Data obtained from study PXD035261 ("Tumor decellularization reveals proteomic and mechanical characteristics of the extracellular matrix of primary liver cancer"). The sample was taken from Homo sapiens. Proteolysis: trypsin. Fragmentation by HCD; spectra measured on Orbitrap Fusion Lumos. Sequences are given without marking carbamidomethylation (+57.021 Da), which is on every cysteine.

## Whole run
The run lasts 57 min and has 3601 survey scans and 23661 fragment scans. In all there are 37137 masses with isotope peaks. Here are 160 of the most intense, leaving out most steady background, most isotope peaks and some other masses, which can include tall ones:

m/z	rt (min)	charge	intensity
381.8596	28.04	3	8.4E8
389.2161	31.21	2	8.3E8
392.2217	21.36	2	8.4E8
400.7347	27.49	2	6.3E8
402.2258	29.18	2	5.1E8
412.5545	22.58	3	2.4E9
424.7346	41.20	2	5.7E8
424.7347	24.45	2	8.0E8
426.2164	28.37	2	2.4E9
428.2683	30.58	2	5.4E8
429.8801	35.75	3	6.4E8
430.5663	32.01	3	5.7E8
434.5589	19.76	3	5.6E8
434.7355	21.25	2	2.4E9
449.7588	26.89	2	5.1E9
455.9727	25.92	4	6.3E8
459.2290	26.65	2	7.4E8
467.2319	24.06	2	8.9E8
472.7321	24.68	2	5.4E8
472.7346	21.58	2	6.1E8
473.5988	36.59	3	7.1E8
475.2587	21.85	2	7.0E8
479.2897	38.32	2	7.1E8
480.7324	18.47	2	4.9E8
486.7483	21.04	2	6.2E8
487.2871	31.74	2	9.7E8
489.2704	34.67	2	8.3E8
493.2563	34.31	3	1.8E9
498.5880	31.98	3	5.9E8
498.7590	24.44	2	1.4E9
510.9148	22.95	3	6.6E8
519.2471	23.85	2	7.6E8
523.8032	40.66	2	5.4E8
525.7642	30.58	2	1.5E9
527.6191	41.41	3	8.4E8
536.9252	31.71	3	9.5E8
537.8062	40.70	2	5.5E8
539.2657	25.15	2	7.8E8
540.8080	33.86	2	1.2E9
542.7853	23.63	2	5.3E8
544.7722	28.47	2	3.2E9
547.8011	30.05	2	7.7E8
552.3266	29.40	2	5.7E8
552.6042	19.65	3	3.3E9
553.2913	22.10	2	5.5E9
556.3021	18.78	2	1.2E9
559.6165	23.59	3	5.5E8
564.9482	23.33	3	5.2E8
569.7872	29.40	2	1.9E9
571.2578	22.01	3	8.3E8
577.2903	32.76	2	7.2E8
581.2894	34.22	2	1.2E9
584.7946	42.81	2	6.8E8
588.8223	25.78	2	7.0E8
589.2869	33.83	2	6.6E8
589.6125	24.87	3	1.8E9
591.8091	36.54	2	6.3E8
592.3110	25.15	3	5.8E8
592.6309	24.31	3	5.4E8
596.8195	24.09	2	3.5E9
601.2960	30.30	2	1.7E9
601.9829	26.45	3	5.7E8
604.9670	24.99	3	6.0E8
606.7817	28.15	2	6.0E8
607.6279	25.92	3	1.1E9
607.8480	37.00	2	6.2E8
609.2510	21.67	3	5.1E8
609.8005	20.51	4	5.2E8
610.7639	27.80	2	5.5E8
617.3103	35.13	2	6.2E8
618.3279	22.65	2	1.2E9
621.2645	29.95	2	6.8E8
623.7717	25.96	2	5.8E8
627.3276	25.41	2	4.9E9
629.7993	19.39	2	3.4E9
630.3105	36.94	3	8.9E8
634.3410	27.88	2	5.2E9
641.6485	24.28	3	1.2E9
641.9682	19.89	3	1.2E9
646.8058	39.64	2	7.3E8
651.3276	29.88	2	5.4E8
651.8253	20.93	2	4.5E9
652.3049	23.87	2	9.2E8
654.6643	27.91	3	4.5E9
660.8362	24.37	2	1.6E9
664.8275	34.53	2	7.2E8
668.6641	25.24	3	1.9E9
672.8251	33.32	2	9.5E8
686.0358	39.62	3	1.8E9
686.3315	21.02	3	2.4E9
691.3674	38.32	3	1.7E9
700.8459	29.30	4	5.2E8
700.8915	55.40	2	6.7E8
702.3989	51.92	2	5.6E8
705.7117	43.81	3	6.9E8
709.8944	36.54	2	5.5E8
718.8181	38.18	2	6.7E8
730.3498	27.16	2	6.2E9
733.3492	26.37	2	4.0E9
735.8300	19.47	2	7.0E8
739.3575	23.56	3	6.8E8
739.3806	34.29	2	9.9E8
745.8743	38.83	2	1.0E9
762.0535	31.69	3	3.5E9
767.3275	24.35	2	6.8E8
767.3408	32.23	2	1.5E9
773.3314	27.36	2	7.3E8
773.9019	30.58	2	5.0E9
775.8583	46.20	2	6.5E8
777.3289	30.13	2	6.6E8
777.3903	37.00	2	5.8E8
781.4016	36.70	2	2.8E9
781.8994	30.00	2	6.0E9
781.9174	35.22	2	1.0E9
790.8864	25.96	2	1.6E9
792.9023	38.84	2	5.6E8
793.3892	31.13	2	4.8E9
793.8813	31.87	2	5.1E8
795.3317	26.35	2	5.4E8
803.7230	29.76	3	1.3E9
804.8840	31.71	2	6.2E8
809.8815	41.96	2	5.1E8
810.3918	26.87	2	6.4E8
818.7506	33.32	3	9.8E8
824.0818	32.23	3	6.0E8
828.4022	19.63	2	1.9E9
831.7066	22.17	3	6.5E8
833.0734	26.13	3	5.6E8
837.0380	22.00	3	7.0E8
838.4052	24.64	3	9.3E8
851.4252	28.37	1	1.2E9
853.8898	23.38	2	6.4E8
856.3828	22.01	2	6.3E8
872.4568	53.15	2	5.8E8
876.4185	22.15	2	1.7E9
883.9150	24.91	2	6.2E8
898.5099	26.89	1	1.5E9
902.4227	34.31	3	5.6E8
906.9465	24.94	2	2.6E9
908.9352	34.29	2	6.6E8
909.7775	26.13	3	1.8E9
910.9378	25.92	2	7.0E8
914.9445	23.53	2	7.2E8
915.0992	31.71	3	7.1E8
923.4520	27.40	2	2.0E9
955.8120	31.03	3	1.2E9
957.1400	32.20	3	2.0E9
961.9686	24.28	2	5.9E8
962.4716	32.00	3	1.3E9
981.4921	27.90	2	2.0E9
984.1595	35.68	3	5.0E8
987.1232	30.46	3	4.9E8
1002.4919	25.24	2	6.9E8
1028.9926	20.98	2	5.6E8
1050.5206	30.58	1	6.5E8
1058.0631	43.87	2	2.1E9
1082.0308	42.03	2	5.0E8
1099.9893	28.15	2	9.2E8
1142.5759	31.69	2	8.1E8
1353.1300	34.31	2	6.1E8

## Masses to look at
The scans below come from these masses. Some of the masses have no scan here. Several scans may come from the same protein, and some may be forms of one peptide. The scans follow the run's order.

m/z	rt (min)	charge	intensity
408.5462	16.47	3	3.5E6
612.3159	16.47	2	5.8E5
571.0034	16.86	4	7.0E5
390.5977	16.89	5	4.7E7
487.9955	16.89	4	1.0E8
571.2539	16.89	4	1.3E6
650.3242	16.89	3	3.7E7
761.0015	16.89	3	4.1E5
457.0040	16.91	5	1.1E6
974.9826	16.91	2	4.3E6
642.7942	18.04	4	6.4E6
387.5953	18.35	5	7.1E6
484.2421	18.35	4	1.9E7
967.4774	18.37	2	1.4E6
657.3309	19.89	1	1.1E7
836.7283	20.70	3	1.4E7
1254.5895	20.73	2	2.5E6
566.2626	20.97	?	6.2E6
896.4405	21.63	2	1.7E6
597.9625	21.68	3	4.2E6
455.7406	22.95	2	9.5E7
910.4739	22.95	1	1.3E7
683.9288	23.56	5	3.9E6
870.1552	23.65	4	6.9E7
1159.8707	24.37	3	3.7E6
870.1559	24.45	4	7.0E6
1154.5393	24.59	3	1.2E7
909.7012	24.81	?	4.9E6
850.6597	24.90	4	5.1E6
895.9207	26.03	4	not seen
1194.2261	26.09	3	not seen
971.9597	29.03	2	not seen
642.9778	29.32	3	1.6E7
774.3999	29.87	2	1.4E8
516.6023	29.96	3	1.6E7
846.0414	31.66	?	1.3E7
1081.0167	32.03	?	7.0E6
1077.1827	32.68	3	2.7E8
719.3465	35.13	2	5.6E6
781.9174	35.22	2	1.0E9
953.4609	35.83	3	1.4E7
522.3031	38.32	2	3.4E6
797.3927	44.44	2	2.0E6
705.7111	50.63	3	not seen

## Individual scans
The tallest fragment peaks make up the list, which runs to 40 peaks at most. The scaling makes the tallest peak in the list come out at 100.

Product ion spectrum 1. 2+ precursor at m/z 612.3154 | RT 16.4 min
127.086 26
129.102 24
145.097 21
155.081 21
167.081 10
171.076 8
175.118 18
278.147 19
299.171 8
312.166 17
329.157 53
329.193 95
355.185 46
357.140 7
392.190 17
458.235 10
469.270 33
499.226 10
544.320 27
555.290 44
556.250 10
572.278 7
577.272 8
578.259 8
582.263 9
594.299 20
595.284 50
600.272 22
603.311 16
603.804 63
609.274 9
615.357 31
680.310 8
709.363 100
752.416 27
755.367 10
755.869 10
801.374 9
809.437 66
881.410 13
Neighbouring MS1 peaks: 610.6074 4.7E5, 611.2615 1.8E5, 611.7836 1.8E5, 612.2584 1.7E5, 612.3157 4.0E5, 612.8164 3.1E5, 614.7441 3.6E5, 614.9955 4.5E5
Fragment annotation:
- y1 +R, 175.12
- y6, 544.32
- y7 +A, 615.36
- y8 +H, 752.42
- y9 +G, 809.44
- y10(2+) +K, 469.27
- y12(2+) +GD, 555.29
- b6, 609.27
- b7 +A, 680.31
- prec-H2O(2+), 603.31
- prec-NH3(2+), 603.80
- int. GLAG, 299.17
Top hit: NGDKGHAGLAGAR - 99%
Source protein: Collagen alpha-2(I) chain (COL1A2, P08123)

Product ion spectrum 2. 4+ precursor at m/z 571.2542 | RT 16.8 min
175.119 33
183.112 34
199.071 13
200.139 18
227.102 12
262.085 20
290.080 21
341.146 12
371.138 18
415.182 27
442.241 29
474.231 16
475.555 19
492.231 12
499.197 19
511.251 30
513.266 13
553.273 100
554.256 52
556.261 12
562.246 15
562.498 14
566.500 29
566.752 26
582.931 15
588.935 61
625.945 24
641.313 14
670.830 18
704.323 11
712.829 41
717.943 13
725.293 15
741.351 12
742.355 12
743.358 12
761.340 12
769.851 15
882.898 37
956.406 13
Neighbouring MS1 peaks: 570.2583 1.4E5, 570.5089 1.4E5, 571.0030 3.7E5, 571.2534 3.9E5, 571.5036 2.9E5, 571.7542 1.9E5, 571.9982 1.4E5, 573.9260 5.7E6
Fragment annotation:
- y11(2+), 712.83
- y11(3+), 475.56
- y12(2+) +N, 769.85
- y14(2+) +PE, 882.90
- y14(3+), 588.94
- y11-NH3(2+), 704.32
- y12-NH3(2+), 761.34
- b3-NH3, 371.14
- b4-H2O, 499.20
- b6-H2O, 725.29
- a2, 200.14
- prec-H2O(4+), 566.50
- int. PEN, 341.15
- prec-H2O(4+) iso1, 566.75
Top hit: QVCEPENPCKDKTHNCHK at M+1 - 60%
Source protein: Thrombospondin-2 (THBS2, P35442), if the peptide is right

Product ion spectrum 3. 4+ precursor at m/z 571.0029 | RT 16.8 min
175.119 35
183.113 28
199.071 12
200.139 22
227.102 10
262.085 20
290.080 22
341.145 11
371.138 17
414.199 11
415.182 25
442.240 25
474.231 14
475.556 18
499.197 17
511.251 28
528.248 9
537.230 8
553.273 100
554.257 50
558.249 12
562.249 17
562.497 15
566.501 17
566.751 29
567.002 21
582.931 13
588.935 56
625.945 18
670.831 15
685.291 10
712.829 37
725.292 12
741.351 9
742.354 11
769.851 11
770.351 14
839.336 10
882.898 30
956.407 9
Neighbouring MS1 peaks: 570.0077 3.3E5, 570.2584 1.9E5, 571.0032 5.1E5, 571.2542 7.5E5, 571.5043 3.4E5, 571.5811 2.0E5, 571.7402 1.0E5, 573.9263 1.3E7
Fragment annotation:
- y4, 558.25
- y11(2+), 712.83
- y11(3+), 475.56
- y12(2+) +N, 769.85
- y14(2+) +PE, 882.90
- y14(3+), 588.94
- y16(3+) +CE, 685.29
- b3-NH3, 371.14
- b4-H2O, 499.20
- b6-H2O, 725.29
- b7-H2O, 839.34
- a2, 200.14
- prec-H2O(4+), 566.50
- prec-NH3(4+), 566.75
- int. PEN, 341.15
- prec-NH3(4+) iso1, 567.00
- y12(2+) iso1, 770.35
Top hit: QVCEPENPCKDKTHNCHK - 90%
Source protein: Thrombospondin-2 (THBS2, P35442)

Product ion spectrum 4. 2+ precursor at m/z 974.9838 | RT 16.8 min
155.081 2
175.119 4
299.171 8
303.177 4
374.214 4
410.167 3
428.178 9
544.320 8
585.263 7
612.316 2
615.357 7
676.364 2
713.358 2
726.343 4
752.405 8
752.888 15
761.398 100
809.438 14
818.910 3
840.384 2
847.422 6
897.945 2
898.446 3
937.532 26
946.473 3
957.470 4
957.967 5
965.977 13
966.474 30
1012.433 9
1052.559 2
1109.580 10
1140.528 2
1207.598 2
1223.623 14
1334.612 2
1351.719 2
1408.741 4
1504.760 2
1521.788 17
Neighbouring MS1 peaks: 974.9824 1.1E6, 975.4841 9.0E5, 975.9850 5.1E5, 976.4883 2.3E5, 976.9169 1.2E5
Relative to scan 1, the neutral mass is about 725.34 Da heavier. Recurring here: that scan's y1, y6, y7 and y9. Shifted by that mass: scan 1's b6 to 1334.61 (b14 here).
Fragment annotation:
- y1 +R, 175.12
- y3 +GA, 303.18
- y4 +A, 374.21
- y6 +GL, 544.32
- y7 +A, 615.36
- y9 +GH, 809.44
- y10 +K, 937.53
- y11 +D, 1052.56
- y12 +G, 1109.58
- y13 +N, 1223.62
- y13(2+), 612.32
- y14 +K, 1351.72
- y14(2+), 676.36
- y15 +G, 1408.74
- y16 +P[Oxidation], 1521.79
- y16(2+), 761.40
- y17(2+) +D, 818.91
- y18(2+) +G, 847.42
- y19(2+) +T, 897.95
- y20(2+) +P, 946.47
- b2 +GP, 155.08
- b5 +TGD, 428.18
- b8 +P[Oxidation]GK, 726.34
- b9 +N, 840.38
- b11 +GD, 1012.43
- b12 +K, 1140.53
- b14 +GH, 1334.61
- y16-NH3, 1504.76
- y16-NH3(2+), 752.89
- b5-H2O, 410.17
- prec-H2O(2+), 965.98
- prec-NH3(2+), 966.47
- int. P[Oxidation]GK, 299.17
- int. P[Oxidation]GKNGD, 585.26
- y19(2+) iso1, 898.45
Top hit: GPTGDP[Oxidation]GKNGDKGHAGLAGAR - 90%
Source protein: Collagen alpha-2(I) chain (COL1A2, P08123)

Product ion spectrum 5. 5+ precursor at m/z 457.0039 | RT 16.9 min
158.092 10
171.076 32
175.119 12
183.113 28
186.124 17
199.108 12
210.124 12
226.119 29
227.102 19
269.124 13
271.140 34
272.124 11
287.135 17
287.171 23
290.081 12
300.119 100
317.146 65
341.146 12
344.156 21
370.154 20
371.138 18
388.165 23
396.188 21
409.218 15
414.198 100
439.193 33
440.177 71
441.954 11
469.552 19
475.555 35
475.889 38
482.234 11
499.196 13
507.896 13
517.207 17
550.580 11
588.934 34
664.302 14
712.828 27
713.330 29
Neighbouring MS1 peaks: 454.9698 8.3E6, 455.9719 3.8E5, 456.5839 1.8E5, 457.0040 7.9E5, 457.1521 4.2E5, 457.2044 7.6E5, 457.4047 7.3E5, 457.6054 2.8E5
The same neutral mass as scan 3, at another charge and at about the same time. The peaks in common include that scan's y11(2+), y11(3+) and y14(3+).
Fragment annotation:
- y10(2+), 664.30
- y11(2+) +P, 712.83
- y11(3+), 475.56
- y14(3+) +PEN, 588.93
- b3 +QVC, 388.17
- b4 +E, 517.21
- b2-H2O, 210.12
- b3-H2O, 370.15
- b3-NH3, 371.14
- b4-H2O, 499.20
- int. PEN, 341.15
- int. DKTH, 482.23
- y11(3+) iso1, 475.89
- y11(2+) iso1, 713.33
Top hit: QVCEPENPCKDKTHNCHK - 60%
Source protein: Thrombospondin-2 (THBS2, P35442), if the peptide is right

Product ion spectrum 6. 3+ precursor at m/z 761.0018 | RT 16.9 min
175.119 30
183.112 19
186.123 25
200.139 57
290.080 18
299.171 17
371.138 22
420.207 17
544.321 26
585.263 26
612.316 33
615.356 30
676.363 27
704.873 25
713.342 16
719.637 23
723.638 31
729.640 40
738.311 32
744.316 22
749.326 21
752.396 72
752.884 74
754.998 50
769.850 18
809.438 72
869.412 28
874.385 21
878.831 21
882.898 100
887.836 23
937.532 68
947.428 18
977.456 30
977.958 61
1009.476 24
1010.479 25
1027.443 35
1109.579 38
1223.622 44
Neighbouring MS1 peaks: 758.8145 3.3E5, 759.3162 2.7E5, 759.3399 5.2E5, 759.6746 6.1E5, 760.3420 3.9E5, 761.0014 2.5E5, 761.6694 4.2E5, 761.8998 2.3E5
Fragment annotation:
- y12(2+), 769.85
- y14(2+) +PE, 882.90
- y15(2+) +E, 947.43
- y16(2+) +C, 1027.44
- y14-NH3(2+), 874.39
- b3-NH3, 371.14
- a2, 200.14
- prec-H2O(3+), 755.00
Top hit: QVCEPENPCKDKTHNCHK - 60%
Source protein: Thrombospondin-2 (THBS2, P35442), if the peptide is right

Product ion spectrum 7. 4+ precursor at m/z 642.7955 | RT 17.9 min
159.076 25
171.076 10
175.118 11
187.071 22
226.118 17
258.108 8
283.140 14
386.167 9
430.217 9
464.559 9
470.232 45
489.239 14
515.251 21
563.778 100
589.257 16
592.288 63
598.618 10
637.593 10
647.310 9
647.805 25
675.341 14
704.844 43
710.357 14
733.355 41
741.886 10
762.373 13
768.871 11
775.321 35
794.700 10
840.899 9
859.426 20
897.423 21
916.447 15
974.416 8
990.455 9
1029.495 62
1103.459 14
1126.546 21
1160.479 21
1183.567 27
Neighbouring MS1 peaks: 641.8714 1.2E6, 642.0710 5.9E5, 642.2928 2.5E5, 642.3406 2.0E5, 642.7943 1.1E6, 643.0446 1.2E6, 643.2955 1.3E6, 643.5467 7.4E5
Fragment annotation: nothing assigned
Top hit: none found

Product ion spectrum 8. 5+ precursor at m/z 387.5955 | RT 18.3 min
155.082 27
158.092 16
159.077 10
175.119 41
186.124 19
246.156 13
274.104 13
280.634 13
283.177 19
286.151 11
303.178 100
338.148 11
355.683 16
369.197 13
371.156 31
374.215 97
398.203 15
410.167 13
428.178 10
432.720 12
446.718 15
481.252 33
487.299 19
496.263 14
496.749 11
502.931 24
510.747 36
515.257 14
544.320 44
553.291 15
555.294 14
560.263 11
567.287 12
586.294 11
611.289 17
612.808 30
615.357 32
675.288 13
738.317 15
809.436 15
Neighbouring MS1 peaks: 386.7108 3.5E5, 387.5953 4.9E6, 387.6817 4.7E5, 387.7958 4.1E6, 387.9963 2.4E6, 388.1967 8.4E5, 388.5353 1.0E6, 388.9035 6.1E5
Compared with scan 4, this peptide measures about 15.01 Da lighter. Recurring here: scan 4's b2, b5, y1, y3, y4, y6, y7 and y9.
Fragment annotation:
- y1 +R, 175.12
- y2 +A, 246.16
- y3 +G, 303.18
- y4 +A, 374.22
- y5 +L, 487.30
- y6 +G, 544.32
- y7 +A, 615.36
- y9 +GH, 809.44
- y12(2+) +GDK, 555.29
- y13(2+) +N[Deamidated], 612.81
- y16(3+) +PGK, 502.93
- b2 +GP, 155.08
- b5 +TGD, 428.18
- y1-NH3, 158.09
- y3-NH3, 286.15
- b5-H2O, 410.17
- int. TG, 159.08
- int. GK, 186.12
- int. TGD, 274.10
- int. PGK, 283.18
- int. PTGD, 371.16
- int. DPGK, 398.20
Top hit: GPTGDPGKN[Deamidated]GDKGHAGLAGAR - 98%
Source protein: Collagen alpha-2(I) chain (COL1A2, P08123)

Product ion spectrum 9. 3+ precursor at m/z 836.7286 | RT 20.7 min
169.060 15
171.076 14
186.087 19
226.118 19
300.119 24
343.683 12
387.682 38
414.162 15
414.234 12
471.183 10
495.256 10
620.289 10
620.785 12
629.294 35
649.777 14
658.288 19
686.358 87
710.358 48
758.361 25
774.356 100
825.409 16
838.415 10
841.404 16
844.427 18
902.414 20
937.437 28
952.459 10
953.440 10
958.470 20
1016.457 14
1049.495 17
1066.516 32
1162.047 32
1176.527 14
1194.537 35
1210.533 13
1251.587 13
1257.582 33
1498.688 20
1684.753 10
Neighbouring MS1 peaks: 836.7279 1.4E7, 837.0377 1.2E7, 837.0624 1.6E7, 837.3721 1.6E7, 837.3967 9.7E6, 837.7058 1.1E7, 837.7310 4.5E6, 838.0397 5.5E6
Fragment annotation: nothing assigned
Top hit: none found

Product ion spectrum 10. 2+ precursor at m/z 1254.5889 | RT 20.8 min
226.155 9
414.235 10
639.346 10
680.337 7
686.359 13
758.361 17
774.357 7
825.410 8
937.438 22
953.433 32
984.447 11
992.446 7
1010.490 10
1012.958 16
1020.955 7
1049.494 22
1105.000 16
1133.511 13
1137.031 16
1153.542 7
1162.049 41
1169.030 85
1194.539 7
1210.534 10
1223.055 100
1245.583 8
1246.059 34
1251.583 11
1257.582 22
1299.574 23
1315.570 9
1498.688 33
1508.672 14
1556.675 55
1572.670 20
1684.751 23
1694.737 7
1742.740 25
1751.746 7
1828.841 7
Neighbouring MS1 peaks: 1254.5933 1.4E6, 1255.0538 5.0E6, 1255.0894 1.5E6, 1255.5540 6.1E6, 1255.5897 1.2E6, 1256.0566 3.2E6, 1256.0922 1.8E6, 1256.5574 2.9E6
Fragment annotation: nothing assigned
Top hit: not identified

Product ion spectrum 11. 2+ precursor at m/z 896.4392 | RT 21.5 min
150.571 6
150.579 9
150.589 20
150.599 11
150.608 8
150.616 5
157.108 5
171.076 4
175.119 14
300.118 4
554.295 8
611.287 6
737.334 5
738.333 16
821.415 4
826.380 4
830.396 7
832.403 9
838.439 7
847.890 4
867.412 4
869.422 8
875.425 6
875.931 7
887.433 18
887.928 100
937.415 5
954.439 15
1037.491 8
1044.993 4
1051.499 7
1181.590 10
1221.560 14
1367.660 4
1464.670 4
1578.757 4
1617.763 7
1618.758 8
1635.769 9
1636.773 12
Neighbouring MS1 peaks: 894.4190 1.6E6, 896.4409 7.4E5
Fragment annotation:
- y1 +R, 175.12
- y8, 838.44
- y13, 1181.59
- y15 +GE, 1367.66
- y17 +PN, 1578.76
- y18 +G, 1635.77
- b6, 611.29
- b9 +AGS, 826.38
- b11 +AG, 954.44
- b12 +P, 1051.50
- b14 +P[Oxidation]G, 1221.56
- b18, 1617.76
- y1-H2O, 157.11
- y5-NH3, 554.30
- y8-NH3, 821.42
- y16-NH3, 1464.67
- y18-NH3, 1618.76
- b11-NH3, 937.42
- prec-H2O(2+), 887.43
- prec-NH3(2+), 887.93
- int. P[Oxidation]G, 171.08
- y18 iso1, 1636.77
Top hit: RGPNGEAGSAGPP[Oxidation]GP[Oxidation]P[Oxidation]GLR - 70%
Source protein: Collagen alpha-2(I) chain (COL1A2, P08123), if the peptide is right

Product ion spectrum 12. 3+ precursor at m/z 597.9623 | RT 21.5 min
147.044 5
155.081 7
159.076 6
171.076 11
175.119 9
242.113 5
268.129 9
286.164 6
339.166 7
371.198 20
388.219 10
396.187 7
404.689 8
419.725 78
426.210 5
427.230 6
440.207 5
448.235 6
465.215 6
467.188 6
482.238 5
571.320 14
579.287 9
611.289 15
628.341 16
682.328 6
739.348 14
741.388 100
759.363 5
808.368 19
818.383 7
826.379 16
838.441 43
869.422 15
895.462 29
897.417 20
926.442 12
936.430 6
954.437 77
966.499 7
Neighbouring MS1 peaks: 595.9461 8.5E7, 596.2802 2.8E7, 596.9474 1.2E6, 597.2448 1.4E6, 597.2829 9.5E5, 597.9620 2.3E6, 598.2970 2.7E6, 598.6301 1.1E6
Fragment annotation:
- y1 +R, 175.12
- y5, 571.32
- y5(2+), 286.16
- y6 +G, 628.34
- y7 +P[Oxidation], 741.39
- y7(2+), 371.20
- y8 +P, 838.44
- y8(2+), 419.73
- y9 +G, 895.46
- y9(2+), 448.24
- y10 +A, 966.50
- y18(2+), 818.38
- b6, 611.29
- b7 +A, 682.33
- b8 +G, 739.35
- b9 +S, 826.38
- b10 +A, 897.42
- b11 +G, 954.44
- b9-H2O, 808.37
- b9-H2O(2+), 404.69
- b10-H2O(2+), 440.21
- b11-H2O, 936.43
- a10, 869.42
- a11, 926.44
- int. GP, 155.08
- int. SA, 159.08
- int. P[Oxidation]G, 171.08
- int. GPP[Oxidation], 268.13
- int. AGPP[Oxidation], 339.17
Top hit: RGPNGEAGSAGPP[Oxidation]GP[Oxidation]P[Oxidation]GLR - 75%
Source protein: Collagen alpha-2(I) chain (COL1A2, P08123), if the peptide is right

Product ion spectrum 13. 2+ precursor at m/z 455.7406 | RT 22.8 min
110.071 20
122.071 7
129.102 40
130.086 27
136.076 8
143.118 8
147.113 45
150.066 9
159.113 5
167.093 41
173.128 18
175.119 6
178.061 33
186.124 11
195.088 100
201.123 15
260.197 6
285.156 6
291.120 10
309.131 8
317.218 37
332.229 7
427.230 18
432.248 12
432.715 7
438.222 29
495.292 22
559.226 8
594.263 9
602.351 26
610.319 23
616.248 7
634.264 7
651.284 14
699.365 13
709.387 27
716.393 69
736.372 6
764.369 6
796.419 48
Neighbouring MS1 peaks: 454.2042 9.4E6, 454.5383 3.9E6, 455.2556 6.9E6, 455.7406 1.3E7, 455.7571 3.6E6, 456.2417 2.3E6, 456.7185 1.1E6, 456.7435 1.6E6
Fragment annotation:
- y1 +K, 147.11
- y2 +L, 260.20
- y3 +G, 317.22
- y4 +D, 432.25
- y6 +GL, 602.35
- y7 +N, 716.39
- y8(2+) +H, 427.23
- b2 +GH, 195.09
- b3 +N, 309.13
- b6 +GLD, 594.26
- b7 +G, 651.28
- b8 +L, 764.37
- y1-H2O, 129.10
- y1-NH3, 130.09
- y7-NH3, 699.37
- b3-H2O, 291.12
- b7-NH3, 634.26
- a2, 167.09
- a8, 736.37
- int. NGL, 285.16
- immonium H, 110.07
Top hit: GHNGLDGLK - 99%
Source protein: Collagen alpha-2(I) chain (COL1A2, P08123)

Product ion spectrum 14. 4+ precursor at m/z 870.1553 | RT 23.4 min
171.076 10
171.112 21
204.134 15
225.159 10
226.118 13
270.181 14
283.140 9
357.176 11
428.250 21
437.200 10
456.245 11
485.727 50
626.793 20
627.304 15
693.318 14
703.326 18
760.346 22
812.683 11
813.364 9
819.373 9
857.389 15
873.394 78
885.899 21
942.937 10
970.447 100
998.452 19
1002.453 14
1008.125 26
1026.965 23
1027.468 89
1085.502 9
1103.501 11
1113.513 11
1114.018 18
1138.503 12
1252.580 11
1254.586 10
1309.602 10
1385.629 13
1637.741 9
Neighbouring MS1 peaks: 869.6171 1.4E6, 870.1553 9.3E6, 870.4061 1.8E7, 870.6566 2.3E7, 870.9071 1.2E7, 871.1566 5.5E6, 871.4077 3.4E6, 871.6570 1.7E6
Fragment annotation:
- y2 +GK, 204.13
- y7, 703.33
- y8 +G, 760.35
- y9 +P[Oxidation], 873.39
- y9(2+), 437.20
- y10 +P, 970.45
- y10(2+), 485.73
- y11 +G, 1027.47
- y13 +PQ, 1252.58
- y13(2+), 626.79
- y14 +G, 1309.60
- y18, 1637.74
- y18(2+), 819.37
- y33(3+), 1008.13
- b2 +GL, 171.11
- b3 +V, 270.18
- b5 +GE, 456.25
- b25(2+), 1113.51
- b28(2+) +PQG, 1254.59
- y12-NH3, 1138.50
- a5, 428.25
- int. P[Oxidation]G, 171.08
- int. PQ, 226.12
- int. GPQ, 283.14
- b25(2+) iso1, 1114.02
Top hit: GLVGEP[Oxidation]GP[Oxidation]AGSKGESGNKGEP[Oxidation]GSAGPQGPP[Oxidation]GPSGEEGK - 35%
Source protein: Collagen alpha-2(I) chain (COL1A2, P08123), if the peptide is right

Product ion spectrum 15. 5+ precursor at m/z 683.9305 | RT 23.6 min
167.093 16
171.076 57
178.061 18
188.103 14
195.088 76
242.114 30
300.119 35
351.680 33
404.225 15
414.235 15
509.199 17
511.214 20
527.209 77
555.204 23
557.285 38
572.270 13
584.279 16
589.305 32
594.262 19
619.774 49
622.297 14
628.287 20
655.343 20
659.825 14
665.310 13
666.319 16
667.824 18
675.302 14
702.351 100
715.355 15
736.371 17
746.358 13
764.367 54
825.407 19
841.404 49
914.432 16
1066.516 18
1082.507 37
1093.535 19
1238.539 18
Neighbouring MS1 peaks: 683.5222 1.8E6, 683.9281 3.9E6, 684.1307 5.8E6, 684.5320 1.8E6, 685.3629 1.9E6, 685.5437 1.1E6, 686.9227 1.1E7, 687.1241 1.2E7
Fragment annotation: nothing assigned
Top hit: none found

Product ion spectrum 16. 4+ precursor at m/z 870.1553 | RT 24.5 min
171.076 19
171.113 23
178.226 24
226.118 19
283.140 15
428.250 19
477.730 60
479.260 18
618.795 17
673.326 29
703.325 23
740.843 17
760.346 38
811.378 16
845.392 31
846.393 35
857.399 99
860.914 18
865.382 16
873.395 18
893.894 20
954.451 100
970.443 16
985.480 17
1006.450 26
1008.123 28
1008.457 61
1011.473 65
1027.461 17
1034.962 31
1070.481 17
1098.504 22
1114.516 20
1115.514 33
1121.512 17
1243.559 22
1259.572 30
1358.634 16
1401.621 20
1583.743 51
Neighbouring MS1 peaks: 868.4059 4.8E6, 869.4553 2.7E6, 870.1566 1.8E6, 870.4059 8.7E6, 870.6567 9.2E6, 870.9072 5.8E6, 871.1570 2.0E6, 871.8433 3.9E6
Fragment annotation: nothing assigned
Top hit: none found

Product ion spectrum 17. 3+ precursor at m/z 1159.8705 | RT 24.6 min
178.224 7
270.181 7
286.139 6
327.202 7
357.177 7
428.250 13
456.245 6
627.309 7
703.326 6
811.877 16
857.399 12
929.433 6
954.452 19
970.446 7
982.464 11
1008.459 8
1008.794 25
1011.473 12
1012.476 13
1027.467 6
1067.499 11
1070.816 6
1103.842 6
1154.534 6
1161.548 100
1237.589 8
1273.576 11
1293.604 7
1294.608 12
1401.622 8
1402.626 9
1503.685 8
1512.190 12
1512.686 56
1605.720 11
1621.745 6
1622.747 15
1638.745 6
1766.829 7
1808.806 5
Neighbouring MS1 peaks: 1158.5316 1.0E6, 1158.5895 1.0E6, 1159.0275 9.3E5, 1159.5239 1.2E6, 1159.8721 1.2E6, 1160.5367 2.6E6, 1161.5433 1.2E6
Fragment annotation: nothing assigned
Top hit: no reliable match

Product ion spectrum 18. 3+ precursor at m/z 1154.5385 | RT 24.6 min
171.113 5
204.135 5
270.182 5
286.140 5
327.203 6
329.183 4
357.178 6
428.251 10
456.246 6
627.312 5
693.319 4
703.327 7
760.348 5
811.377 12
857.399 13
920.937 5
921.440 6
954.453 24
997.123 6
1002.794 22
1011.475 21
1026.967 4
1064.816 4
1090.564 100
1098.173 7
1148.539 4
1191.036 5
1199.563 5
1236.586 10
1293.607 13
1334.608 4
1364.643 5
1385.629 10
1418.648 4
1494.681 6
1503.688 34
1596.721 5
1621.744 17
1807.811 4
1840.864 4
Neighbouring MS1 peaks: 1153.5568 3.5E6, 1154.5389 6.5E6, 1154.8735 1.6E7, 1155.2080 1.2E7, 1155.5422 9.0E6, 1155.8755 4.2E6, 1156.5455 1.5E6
Fragment annotation: nothing assigned
Top hit: unassigned

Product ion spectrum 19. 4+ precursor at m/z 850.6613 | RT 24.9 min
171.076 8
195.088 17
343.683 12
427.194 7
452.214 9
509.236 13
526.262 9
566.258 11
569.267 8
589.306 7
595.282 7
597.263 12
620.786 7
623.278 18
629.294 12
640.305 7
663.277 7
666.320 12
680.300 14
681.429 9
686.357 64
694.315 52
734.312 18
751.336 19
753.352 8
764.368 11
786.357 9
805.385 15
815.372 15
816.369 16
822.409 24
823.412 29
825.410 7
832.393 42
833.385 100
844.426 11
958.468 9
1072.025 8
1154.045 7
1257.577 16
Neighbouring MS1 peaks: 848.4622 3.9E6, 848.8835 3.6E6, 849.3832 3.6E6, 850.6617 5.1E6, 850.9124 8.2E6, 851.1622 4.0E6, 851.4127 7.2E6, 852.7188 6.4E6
Fragment annotation:
- y6, 589.31
- y7 +P, 686.36
- y7(2+), 343.68
- y9 +GT, 844.43
- y10 +N, 958.47
- y13 +P[Oxidation]GE, 1257.58
- y13(2+), 629.29
- b2 +GH, 195.09
- b8, 764.37
- b23(2+), 1072.03
- y13-NH3(2+), 620.79
Top hit: GHNGLDGLKGQP[Oxidation]GAP[Oxidation]GVKGEP[Oxidation]GAP[Oxidation]GENGTPGQTGAR - 30%
Source protein: Collagen alpha-2(I) chain (COL1A2, P08123), if the peptide is right

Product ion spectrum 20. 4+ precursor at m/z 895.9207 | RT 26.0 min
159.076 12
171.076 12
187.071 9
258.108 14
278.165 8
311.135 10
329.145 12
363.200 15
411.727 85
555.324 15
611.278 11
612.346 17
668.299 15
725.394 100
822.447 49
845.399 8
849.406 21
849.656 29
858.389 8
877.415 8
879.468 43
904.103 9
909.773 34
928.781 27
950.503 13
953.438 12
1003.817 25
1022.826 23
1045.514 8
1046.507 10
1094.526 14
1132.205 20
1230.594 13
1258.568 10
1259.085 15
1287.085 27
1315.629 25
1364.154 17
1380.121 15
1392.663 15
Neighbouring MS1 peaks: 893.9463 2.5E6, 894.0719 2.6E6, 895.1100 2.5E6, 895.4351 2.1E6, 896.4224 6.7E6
Fragment annotation:
- y5, 555.32
- y5(2+), 278.17
- y6 +G, 612.35
- y7 +P[Oxidation], 725.39
- y7(2+), 363.20
- y8 +P, 822.45
- y8(2+), 411.73
- y9 +G, 879.47
- y10 +A, 950.50
- y22(2+), 1045.51
- y26(2+), 1230.59
- y28(2+) +P[Oxidation]G, 1315.63
- y28(3+), 877.42
- y29(2+) +P, 1364.15
- y29(3+), 909.77
- y30(2+) +G, 1392.66
- y30(3+), 928.78
- y32(3+) +PQ, 1003.82
- y33(3+) +G, 1022.83
- y34(3+) +A, 1046.51
- y36(3+) +GS, 1094.53
- y37(3+) +P[Oxidation], 1132.21
- y37(4+), 849.41
- b2 +GE, 187.07
- b31(2+), 1380.12
- a2, 159.08
- int. P[Oxidation]G, 171.08
- int. P[Oxidation]GS, 258.11
- int. P[Oxidation]GSA, 329.15
- y37(4+) iso1, 849.66
Top hit: GEP[Oxidation]GSAGPQGPP[Oxidation]GPSGEEGKRGPNGEAGSAGPP[Oxidation]GPP[Oxidation]GLR - 30%
Source protein: Collagen alpha-2(I) chain (COL1A2, P08123), if the peptide is right

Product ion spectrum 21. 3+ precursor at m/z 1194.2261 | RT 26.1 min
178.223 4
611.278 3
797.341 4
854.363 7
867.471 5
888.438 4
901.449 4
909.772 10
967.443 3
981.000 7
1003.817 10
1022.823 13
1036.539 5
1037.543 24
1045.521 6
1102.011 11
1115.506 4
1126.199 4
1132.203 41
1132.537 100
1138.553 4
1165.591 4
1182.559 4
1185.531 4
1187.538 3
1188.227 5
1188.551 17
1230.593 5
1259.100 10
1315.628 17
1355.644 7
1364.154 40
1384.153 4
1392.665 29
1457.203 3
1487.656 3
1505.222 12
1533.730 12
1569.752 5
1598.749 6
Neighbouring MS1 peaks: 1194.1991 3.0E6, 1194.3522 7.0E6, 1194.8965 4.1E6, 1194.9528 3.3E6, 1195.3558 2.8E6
Fragment annotation:
- y11, 1037.54
- y13 +AG, 1165.59
- y19(2+), 888.44
- y21(2+) +GK, 981.00
- y22(2+) +E, 1045.52
- y24(2+) +GE, 1138.55
- y26(2+) +PS, 1230.59
- y27(2+) +G, 1259.10
- y28(2+) +P[Oxidation], 1315.63
- y29(2+) +P, 1364.15
- y30(2+) +G, 1392.67
- y32(2+) +PQ, 1505.22
- y33(2+) +G, 1533.73
- y37(3+), 1132.20
- b9, 797.34
- b10 +G, 854.36
- b24(2+), 1115.51
- y29-NH3(2+), 1355.64
- y30-NH3(2+), 1384.15
- prec-H2O(3+), 1188.23
- prec-NH3(3+), 1188.55
- y37(3+) iso1, 1132.54
Top hit: GEP[Oxidation]GSAGPQGPP[Oxidation]GPSGEEGKRGPNGEAGSAGPP[Oxidation]GP[Oxidation]PGLR - 10% or GEP[Oxidation]GSAGPQGPP[Oxidation]GPSGEEGKRGPNGEAGSAGP[Oxidation]P[Oxidation]GPPGLR - 10% or GEP[Oxidation]GSAGPQGPP[Oxidation]GPSGEEGKRGPNGEAGSAGP[Oxidation]PGPP[Oxidation]GLR - 10% or GEP[Oxidation]GSAGPQGPP[Oxidation]GPSGEEGKRGPNGEAGSAGPPGP[Oxidation]P[Oxidation]GLR - 10%
The site of the modification is ambiguous.
Source protein: Collagen alpha-2(I) chain (COL1A2, P08123), if the peptide is right

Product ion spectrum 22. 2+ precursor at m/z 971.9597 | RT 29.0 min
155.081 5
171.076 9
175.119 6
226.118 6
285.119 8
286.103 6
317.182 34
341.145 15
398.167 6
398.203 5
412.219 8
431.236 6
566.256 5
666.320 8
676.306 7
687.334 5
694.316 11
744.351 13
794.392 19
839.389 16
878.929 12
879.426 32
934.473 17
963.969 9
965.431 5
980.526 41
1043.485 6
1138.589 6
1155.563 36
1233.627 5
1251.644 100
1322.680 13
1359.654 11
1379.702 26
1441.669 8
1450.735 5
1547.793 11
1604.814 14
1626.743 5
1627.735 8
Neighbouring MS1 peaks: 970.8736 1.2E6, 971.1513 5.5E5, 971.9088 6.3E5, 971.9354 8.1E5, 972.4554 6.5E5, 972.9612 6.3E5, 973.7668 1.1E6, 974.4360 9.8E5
Fragment annotation:
- y3 +P[Oxidation]GK, 317.18
- y7, 687.33
- y8 +G, 744.35
- y12, 1155.56
- y14 +GF, 1359.65
- y18(2+), 878.93
- b17, 1626.74
- b6-H2O, 566.26
- int. P[Oxidation]GN, 285.12
- int. GDP[Oxidation], 286.10
- int. P[Oxidation]GNI, 398.20
- int. P[Oxidation]GP[Oxidation]K, 412.22
- b17 iso1, 1627.74
Top hit: GEP[Oxidation]GNIGFP[Oxidation]GP[Oxidation]KGPTGDP[Oxidation]GK - 30%
Source protein: Collagen alpha-2(I) chain (COL1A2, P08123), if the peptide is right

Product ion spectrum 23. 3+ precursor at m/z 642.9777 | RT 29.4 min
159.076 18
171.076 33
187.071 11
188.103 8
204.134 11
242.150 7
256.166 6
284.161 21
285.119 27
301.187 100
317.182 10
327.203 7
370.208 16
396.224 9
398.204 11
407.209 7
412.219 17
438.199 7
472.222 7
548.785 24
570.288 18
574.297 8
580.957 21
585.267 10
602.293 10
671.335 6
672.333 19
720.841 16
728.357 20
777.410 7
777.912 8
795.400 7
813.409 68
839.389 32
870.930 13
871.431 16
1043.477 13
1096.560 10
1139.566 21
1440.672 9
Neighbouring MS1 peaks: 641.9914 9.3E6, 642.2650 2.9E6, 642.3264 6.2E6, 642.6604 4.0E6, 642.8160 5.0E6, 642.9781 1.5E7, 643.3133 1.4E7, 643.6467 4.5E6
Fragment annotation:
- y2 +GK, 204.13
- y3 +P, 301.19
- y7, 671.34
- y8 +G, 728.36
- y12, 1139.57
- y12(2+), 570.29
- y14(2+) +GF, 672.33
- y18(2+), 870.93
- y18(3+), 580.96
- b2 +GE, 187.07
- y3-NH3, 284.16
- y4-H2O, 398.20
- a2, 159.08
- int. P[Oxidation]GN, 285.12
- int. P[Oxidation]KGP, 396.22
- int. P[Oxidation]GP[Oxidation]K, 412.22
- int. P[Oxidation]GNIGF, 602.29
- y18(2+) iso1, 871.43
Top hit: GEP[Oxidation]GNIGFP[Oxidation]GP[Oxidation]KGPTGDPGK - 35%
Source protein: Collagen alpha-2(I) chain (COL1A2, P08123), if the peptide is right

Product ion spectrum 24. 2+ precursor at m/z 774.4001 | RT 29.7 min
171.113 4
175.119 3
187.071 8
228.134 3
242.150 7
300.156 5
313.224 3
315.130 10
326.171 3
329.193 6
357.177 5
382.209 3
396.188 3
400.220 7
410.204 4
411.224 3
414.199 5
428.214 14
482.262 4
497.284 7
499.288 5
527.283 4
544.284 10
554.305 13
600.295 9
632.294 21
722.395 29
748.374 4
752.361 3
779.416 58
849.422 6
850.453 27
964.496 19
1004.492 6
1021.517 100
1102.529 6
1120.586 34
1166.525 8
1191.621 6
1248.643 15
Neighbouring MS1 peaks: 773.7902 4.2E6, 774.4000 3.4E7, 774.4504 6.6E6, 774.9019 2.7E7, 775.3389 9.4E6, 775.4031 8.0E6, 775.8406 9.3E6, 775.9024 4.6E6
Fragment annotation:
- y1 +R, 175.12
- y3 +GP, 329.19
- y5 +PA, 497.28
- y6 +G, 554.31
- y8 +PA, 722.40
- y9 +G, 779.42
- y10 +A, 850.45
- y11 +N, 964.50
- y12 +G, 1021.52
- y13 +V, 1120.59
- y14 +A, 1191.62
- y15 +G, 1248.64
- b2 +GE, 187.07
- b3 +I, 300.16
- b4 +G, 357.18
- b5 +A, 428.21
- b6 +V, 527.28
- y12-NH3, 1004.49
- b5-H2O, 410.20
- b9-NH3, 752.36
- a5, 400.22
- a6, 499.29
- int. IG, 171.11
- int. GAV, 228.13
- int. IGA, 242.15
Top hit: GEIGAVGNAGPAGPAGPR - 99%
Source protein: Collagen alpha-2(I) chain (COL1A2, P08123)

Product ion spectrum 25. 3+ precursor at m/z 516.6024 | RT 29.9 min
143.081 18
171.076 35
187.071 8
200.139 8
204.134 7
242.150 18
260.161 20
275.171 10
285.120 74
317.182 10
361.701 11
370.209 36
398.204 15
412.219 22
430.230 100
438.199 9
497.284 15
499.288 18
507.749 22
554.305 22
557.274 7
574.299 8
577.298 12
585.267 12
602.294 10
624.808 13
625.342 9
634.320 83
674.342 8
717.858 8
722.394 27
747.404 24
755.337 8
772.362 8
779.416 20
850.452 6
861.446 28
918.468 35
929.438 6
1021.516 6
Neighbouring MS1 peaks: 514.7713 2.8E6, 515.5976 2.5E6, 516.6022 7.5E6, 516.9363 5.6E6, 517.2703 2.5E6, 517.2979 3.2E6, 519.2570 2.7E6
Same neutral mass as scan 24, at another charge and at about the same time. Recurring here: scan 24's b2, y5, y6, y8, y9, y10 and y12.
Fragment annotation:
- y5, 497.28
- y6 +G, 554.31
- y7 +A, 625.34
- y8 +P, 722.39
- y8(2+), 361.70
- y9 +G, 779.42
- y10 +A, 850.45
- y12 +GN, 1021.52
- b2 +GE, 187.07
Top hit: GEIGAVGNAGPAGPAGPR - 90%
Source protein: Collagen alpha-2(I) chain (COL1A2, P08123)

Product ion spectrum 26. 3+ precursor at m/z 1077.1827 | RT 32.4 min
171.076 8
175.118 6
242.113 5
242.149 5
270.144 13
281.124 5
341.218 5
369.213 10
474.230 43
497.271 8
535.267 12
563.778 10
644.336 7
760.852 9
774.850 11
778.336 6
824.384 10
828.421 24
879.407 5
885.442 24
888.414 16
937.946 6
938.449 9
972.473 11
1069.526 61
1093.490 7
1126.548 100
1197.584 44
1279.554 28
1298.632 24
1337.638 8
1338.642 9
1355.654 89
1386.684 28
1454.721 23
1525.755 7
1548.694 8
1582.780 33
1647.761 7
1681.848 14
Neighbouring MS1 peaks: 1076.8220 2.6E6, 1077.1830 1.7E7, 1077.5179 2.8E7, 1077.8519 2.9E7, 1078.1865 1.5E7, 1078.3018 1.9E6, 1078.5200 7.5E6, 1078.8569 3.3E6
Fragment annotation:
- y1 +R, 175.12
- y4 +P[Oxidation]GE, 474.23
- y6 +GL, 644.34
- y8 +PS, 828.42
- y9 +G, 885.44
- y10 +S, 972.47
- y11 +P, 1069.53
- y11(2+), 535.27
- y12 +G, 1126.55
- y12(2+), 563.78
- y13 +A, 1197.58
- y14 +T, 1298.63
- y15 +G, 1355.65
- y16 +V, 1454.72
- y17 +A, 1525.76
- y18 +G, 1582.78
- y19 +V, 1681.85
- b3 +GPS, 242.11
- b12, 1093.49
- b14 +GE, 1279.55
- b17 +P[Oxidation]GV, 1548.69
- b17(2+), 774.85
- b18 +V, 1647.76
- b18(2+), 824.38
- b20(2+) +GA, 888.41
- b21(2+) +V, 937.95
- y15-H2O, 1337.64
- b4-H2O, 281.12
- b20-H2O(2+), 879.41
- int. GP[Oxidation], 171.08
- int. P[Oxidation]GV, 270.14
- int. P[Oxidation]GVV, 369.21
- int. P[Oxidation]GVVGA, 497.27
- b21(2+) iso1, 938.45
- y15-H2O iso1, 1338.64
Top hit: GPSGP[Oxidation]P[Oxidation]GPDGNKGEP[Oxidation]GVVGAVGTAGPSGPSGLP[Oxidation]GER - 35% or GPSGPP[Oxidation]GP[Oxidation]DGNKGEP[Oxidation]GVVGAVGTAGPSGPSGLP[Oxidation]GER - 35%
The site of the modification is ambiguous.
Source protein: Collagen alpha-2(I) chain (COL1A2, P08123), if the peptide is right

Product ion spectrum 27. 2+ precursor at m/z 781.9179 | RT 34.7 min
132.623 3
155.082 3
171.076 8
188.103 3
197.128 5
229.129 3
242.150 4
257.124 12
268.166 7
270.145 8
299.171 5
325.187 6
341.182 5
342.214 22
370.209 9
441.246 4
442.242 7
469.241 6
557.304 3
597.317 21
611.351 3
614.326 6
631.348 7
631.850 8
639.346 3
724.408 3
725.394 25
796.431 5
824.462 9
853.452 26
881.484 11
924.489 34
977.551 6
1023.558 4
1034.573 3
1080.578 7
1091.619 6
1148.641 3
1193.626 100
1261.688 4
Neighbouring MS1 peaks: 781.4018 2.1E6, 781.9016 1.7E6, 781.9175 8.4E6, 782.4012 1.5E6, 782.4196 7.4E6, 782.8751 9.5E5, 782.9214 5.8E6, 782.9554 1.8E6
Fragment annotation:
- y4, 442.24
- y7 +P[Oxidation]GL, 725.39
- y8 +A, 796.43
- y9 +G, 853.45
- y10 +A, 924.49
- y11 +V, 1023.56
- y12 +G, 1080.58
- y13 +P[Oxidation], 1193.63
- y13(2+), 597.32
- b4, 257.12
- b5 +L, 370.21
- b8 +P[Oxidation]GV, 639.35
- a4, 229.13
- a5, 342.21
- a8, 611.35
- int. GP, 155.08
- int. P[Oxidation]G, 171.08
- int. AGL, 242.15
- int. P[Oxidation]GV, 270.15
- int. VAGA, 299.17
- int. GLP[Oxidation]G, 341.18
- int. P[Oxidation]GVAGA, 469.24
Top hit: GAAGLP[Oxidation]GVAGAP[Oxidation]GLP[Oxidation]GPR - 70%
Source protein: Collagen alpha-2(I) chain (COL1A2, P08123), if the peptide is right

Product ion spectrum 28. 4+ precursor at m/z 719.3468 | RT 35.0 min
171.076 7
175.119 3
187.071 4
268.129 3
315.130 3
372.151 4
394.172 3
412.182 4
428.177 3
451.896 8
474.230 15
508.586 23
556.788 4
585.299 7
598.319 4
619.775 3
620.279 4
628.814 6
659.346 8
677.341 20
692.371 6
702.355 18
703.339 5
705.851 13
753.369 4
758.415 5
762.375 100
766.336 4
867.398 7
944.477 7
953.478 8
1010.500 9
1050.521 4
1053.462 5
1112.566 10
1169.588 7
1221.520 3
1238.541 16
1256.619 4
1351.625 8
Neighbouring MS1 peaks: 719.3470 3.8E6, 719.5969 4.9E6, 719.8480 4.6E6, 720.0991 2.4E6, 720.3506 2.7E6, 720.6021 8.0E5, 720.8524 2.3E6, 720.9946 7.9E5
Fragment annotation:
- y1 +R, 175.12
- y4 +P[Oxidation]GE, 474.23
- y6 +GK, 659.35
- y7 +V, 758.42
- y9 +GE, 944.48
- y11 +PA, 1112.57
- y11(2+), 556.79
- y12 +G, 1169.59
- y12(2+), 585.30
- y13 +S, 1256.62
- y13(2+), 628.81
- y14(2+) +P, 677.34
- y14(3+), 451.90
- y15(2+) +G, 705.85
- y16(2+) +P[Oxidation], 762.38
- y16(3+), 508.59
- b2 +GE, 187.07
- b3 +Q, 315.13
- b4 +G, 372.15
- b11, 1053.46
- b13 +QG, 1238.54
- b14 +L, 1351.63
- y16-H2O(2+), 753.37
- b13-NH3, 1221.52
- int. P[Oxidation]G, 171.08
- int. GPP[Oxidation], 268.13
- int. EQGP, 412.18
Top hit: GEQGPP[Oxidation]GPP[Oxidation]GFQGLP[Oxidation]GPSGPAGEVGKP[Oxidation]GER - 55%
Source protein: Collagen alpha-2(I) chain (COL1A2, P08123), if the peptide is right

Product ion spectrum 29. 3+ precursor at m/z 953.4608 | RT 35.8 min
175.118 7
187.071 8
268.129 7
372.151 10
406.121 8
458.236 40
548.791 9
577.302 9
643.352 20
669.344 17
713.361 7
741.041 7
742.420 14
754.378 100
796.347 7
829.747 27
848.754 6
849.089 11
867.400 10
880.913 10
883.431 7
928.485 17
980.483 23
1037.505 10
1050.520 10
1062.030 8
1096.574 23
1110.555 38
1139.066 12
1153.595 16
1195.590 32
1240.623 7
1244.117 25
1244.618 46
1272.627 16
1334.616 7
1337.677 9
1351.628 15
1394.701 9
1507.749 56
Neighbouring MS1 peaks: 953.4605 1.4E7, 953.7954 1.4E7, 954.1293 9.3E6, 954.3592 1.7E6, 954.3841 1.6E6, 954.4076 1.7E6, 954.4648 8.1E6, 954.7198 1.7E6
Fragment annotation:
- y1 +R, 175.12
- y4 +PGE, 458.24
- y6 +GK, 643.35
- y7 +V, 742.42
- y9 +GE, 928.49
- y11 +PA, 1096.57
- y11(2+), 548.79
- y12 +G, 1153.60
- y12(2+), 577.30
- y13 +S, 1240.62
- y14 +P, 1337.68
- y14(2+), 669.34
- y15 +G, 1394.70
- y16 +P[Oxidation], 1507.75
- y16(2+), 754.38
- y22(2+), 1062.03
- y23(2+) +P, 1110.56
- y24(2+) +G, 1139.07
- y25(2+) +P[Oxidation], 1195.59
- y26(2+) +P, 1244.12
- y27(2+) +G, 1272.63
- y27(3+), 848.75
- b2 +GE, 187.07
- b4 +QG, 372.15
- b14, 1351.63
- int. GPP[Oxidation], 268.13
- y27(3+) iso1, 849.09
- y26(2+) iso1, 1244.62
Top hit: GEQGPP[Oxidation]GPP[Oxidation]GFQGLP[Oxidation]GPSGPAGEVGKPGER - 75%
Source protein: Collagen alpha-2(I) chain (COL1A2, P08123), if the peptide is right

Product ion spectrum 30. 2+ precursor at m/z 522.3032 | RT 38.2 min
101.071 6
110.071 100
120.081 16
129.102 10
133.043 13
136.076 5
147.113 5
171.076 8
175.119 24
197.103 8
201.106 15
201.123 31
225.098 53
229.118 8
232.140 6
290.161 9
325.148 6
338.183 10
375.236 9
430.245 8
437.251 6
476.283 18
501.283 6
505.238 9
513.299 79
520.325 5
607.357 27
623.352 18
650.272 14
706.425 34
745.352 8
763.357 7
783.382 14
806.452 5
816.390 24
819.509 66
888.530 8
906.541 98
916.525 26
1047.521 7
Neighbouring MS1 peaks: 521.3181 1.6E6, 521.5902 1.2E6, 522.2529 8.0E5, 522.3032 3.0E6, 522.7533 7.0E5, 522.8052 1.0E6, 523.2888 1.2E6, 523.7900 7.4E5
Fragment annotation:
- y1 +R, 175.12
- y4 +FVV, 520.33
- y5 +S, 607.36
- y6 +V, 706.43
- y7 +L, 819.51
- y8 +S, 906.54
- b2 +HS, 225.10
- b3 +L, 338.18
- b4 +V, 437.25
- y8-H2O, 888.53
- a2, 197.10
- prec-H2O(2+), 513.30
- int. SL, 201.12
- immonium H, 110.07
- immonium F, 120.08
Top hit: HSLVSFVVR - 99%
Source protein: Spondin-2 (SPON2, Q9BUD6)
Likely also present: QCIHQLCFTSLR/3 at m/z 521.59, with y3 375.24, y4 476.28, y5 623.35, y6 783.38

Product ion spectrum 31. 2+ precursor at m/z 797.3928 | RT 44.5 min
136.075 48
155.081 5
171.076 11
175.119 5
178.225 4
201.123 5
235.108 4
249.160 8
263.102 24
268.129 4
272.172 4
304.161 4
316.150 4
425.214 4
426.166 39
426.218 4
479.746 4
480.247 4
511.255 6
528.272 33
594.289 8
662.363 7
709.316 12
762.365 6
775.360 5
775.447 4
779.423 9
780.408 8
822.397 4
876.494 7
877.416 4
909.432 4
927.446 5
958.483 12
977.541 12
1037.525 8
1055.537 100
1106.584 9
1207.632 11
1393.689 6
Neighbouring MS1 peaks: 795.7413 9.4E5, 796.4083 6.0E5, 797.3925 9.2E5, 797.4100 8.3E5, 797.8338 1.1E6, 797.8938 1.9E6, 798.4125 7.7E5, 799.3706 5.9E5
Fragment annotation:
- y7, 762.37
- y9 +PV, 958.48
- y9(2+), 479.75
- y10 +P, 1055.54
- y10(2+), 528.27
- b2 +FD, 263.10
- b3 +Y, 426.17
- y10-H2O, 1037.53
- a2, 235.11
- int. LS, 201.12
- int. DLS, 316.15
- int. PPVNAD, 594.29
- immonium Y, 136.08
- y9(2+) iso1, 480.25
Top hit: FDYIPPVNADDLSK - 90%
Source protein: Thrombospondin-2 (THBS2, P35442)

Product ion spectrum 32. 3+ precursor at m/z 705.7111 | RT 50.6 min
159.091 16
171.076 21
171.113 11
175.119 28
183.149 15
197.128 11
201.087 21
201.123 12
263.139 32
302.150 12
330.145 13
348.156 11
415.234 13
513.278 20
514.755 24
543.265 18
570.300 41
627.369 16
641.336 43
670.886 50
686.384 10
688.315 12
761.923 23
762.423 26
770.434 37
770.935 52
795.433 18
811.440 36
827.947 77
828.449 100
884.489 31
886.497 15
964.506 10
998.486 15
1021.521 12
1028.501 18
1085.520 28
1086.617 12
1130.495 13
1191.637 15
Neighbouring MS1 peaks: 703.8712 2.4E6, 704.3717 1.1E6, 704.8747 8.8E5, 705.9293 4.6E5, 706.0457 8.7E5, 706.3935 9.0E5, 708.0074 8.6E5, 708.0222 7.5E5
Fragment annotation:
- y1 +R, 175.12
- y5, 513.28
- y6 +G, 570.30
- y7 +A, 641.34
- y9 +GI, 811.44
- y13, 1191.64
- b2 +GL, 171.11
- b10, 795.43
Top hit: GLP[Oxidation]GVAGAVGEP[Oxidation]GPLGIAGPP[Oxidation]GAR - 35%
Source protein: Collagen alpha-2(I) chain (COL1A2, P08123), if the peptide is right

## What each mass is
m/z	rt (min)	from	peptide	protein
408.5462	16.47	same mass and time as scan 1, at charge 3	NGDKGHAGLAGAR	COL1A2
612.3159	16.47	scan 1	NGDKGHAGLAGAR	COL1A2
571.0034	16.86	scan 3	QVCEPENPCKDKTHNCHK	THBS2
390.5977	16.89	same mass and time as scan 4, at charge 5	GPTGDP[Oxidation]GKNGDKGHAGLAGAR	COL1A2
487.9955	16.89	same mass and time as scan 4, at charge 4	GPTGDP[Oxidation]GKNGDKGHAGLAGAR	COL1A2
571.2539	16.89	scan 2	QVCEPENPCKDKTHNCHK at M+1 (uncertain)	THBS2, if the peptide is right
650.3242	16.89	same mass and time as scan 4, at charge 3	GPTGDP[Oxidation]GKNGDKGHAGLAGAR	COL1A2
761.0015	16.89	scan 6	QVCEPENPCKDKTHNCHK (uncertain)	THBS2, if the peptide is right
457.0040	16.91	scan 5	QVCEPENPCKDKTHNCHK (uncertain)	THBS2, if the peptide is right
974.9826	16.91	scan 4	GPTGDP[Oxidation]GKNGDKGHAGLAGAR	COL1A2
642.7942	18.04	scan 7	not assigned	-
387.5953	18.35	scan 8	GPTGDPGKN[Deamidated]GDKGHAGLAGAR	COL1A2
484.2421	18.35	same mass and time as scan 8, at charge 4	GPTGDPGKN[Deamidated]GDKGHAGLAGAR	COL1A2
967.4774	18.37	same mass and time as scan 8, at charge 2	GPTGDPGKN[Deamidated]GDKGHAGLAGAR	COL1A2
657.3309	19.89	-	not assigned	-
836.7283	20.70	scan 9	not assigned	-
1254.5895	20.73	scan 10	not assigned	-
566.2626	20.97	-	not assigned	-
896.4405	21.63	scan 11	RGPNGEAGSAGPP[Oxidation]GP[Oxidation]P[Oxidation]GLR (uncertain)	COL1A2, if the peptide is right
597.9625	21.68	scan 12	RGPNGEAGSAGPP[Oxidation]GP[Oxidation]P[Oxidation]GLR (uncertain)	COL1A2, if the peptide is right
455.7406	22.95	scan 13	GHNGLDGLK	COL1A2
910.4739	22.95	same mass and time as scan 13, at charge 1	GHNGLDGLK	COL1A2
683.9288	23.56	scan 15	not assigned	-
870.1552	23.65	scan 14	GLVGEP[Oxidation]GP[Oxidation]AGSKGESGNKGEP[Oxidation]GSAGPQGPP[Oxidation]GPSGEEGK (only a guess)	COL1A2, if the peptide is right
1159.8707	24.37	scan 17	not assigned	-
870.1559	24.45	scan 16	not assigned	-
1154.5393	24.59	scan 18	not assigned	-
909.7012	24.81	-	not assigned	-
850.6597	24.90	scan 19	GHNGLDGLKGQP[Oxidation]GAP[Oxidation]GVKGEP[Oxidation]GAP[Oxidation]GENGTPGQTGAR (only a guess)	COL1A2, if the peptide is right
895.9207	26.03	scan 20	GEP[Oxidation]GSAGPQGPP[Oxidation]GPSGEEGKRGPNGEAGSAGPP[Oxidation]GPP[Oxidation]GLR (only a guess)	COL1A2, if the peptide is right
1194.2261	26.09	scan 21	GEP[Oxidation]GSAGPQGPP[Oxidation]GPSGEEGKRGPNGEAGSAGPP[Oxidation]GP[Oxidation]PGLR (only a guess)	COL1A2, if the peptide is right
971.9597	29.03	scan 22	GEP[Oxidation]GNIGFP[Oxidation]GP[Oxidation]KGPTGDP[Oxidation]GK (only a guess)	COL1A2, if the peptide is right
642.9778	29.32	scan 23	GEP[Oxidation]GNIGFP[Oxidation]GP[Oxidation]KGPTGDPGK (only a guess)	COL1A2, if the peptide is right
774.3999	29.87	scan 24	GEIGAVGNAGPAGPAGPR	COL1A2
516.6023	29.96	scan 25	GEIGAVGNAGPAGPAGPR	COL1A2
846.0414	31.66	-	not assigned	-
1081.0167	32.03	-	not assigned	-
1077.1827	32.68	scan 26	GPSGP[Oxidation]P[Oxidation]GPDGNKGEP[Oxidation]GVVGAVGTAGPSGPSGLP[Oxidation]GER (only a guess)	COL1A2, if the peptide is right
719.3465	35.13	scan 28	GEQGPP[Oxidation]GPP[Oxidation]GFQGLP[Oxidation]GPSGPAGEVGKP[Oxidation]GER (uncertain)	COL1A2, if the peptide is right
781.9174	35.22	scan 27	GAAGLP[Oxidation]GVAGAP[Oxidation]GLP[Oxidation]GPR (uncertain)	COL1A2, if the peptide is right
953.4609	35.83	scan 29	GEQGPP[Oxidation]GPP[Oxidation]GFQGLP[Oxidation]GPSGPAGEVGKPGER (uncertain)	COL1A2, if the peptide is right
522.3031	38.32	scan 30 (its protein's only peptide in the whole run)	HSLVSFVVR	SPON2 (rests on one peptide)
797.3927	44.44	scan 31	FDYIPPVNADDLSK	THBS2
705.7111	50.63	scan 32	GLP[Oxidation]GVAGAVGEP[Oxidation]GPLGIAGPP[Oxidation]GAR (only a guess)	COL1A2, if the peptide is right

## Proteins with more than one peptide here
- Scans 1, 4, 8, 13, 24 and 25: 4 peptides of Collagen alpha-2(I) chain (COL1A2, P08123). These scans cover residues 181-189, 265-282 and 499-519 of its 1366 residues. Scans 11, 12, 14, 19, 20, 21, 22, 23, 26, 27, 28, 29 and 32 may belong here too.
- Scans 3 and 31: 2 peptides of Thrombospondin-2 (THBS2, P35442). These scans cover residues 60-73 and 644-661 of its 1172 residues. Scans 2, 5 and 6 may belong here too.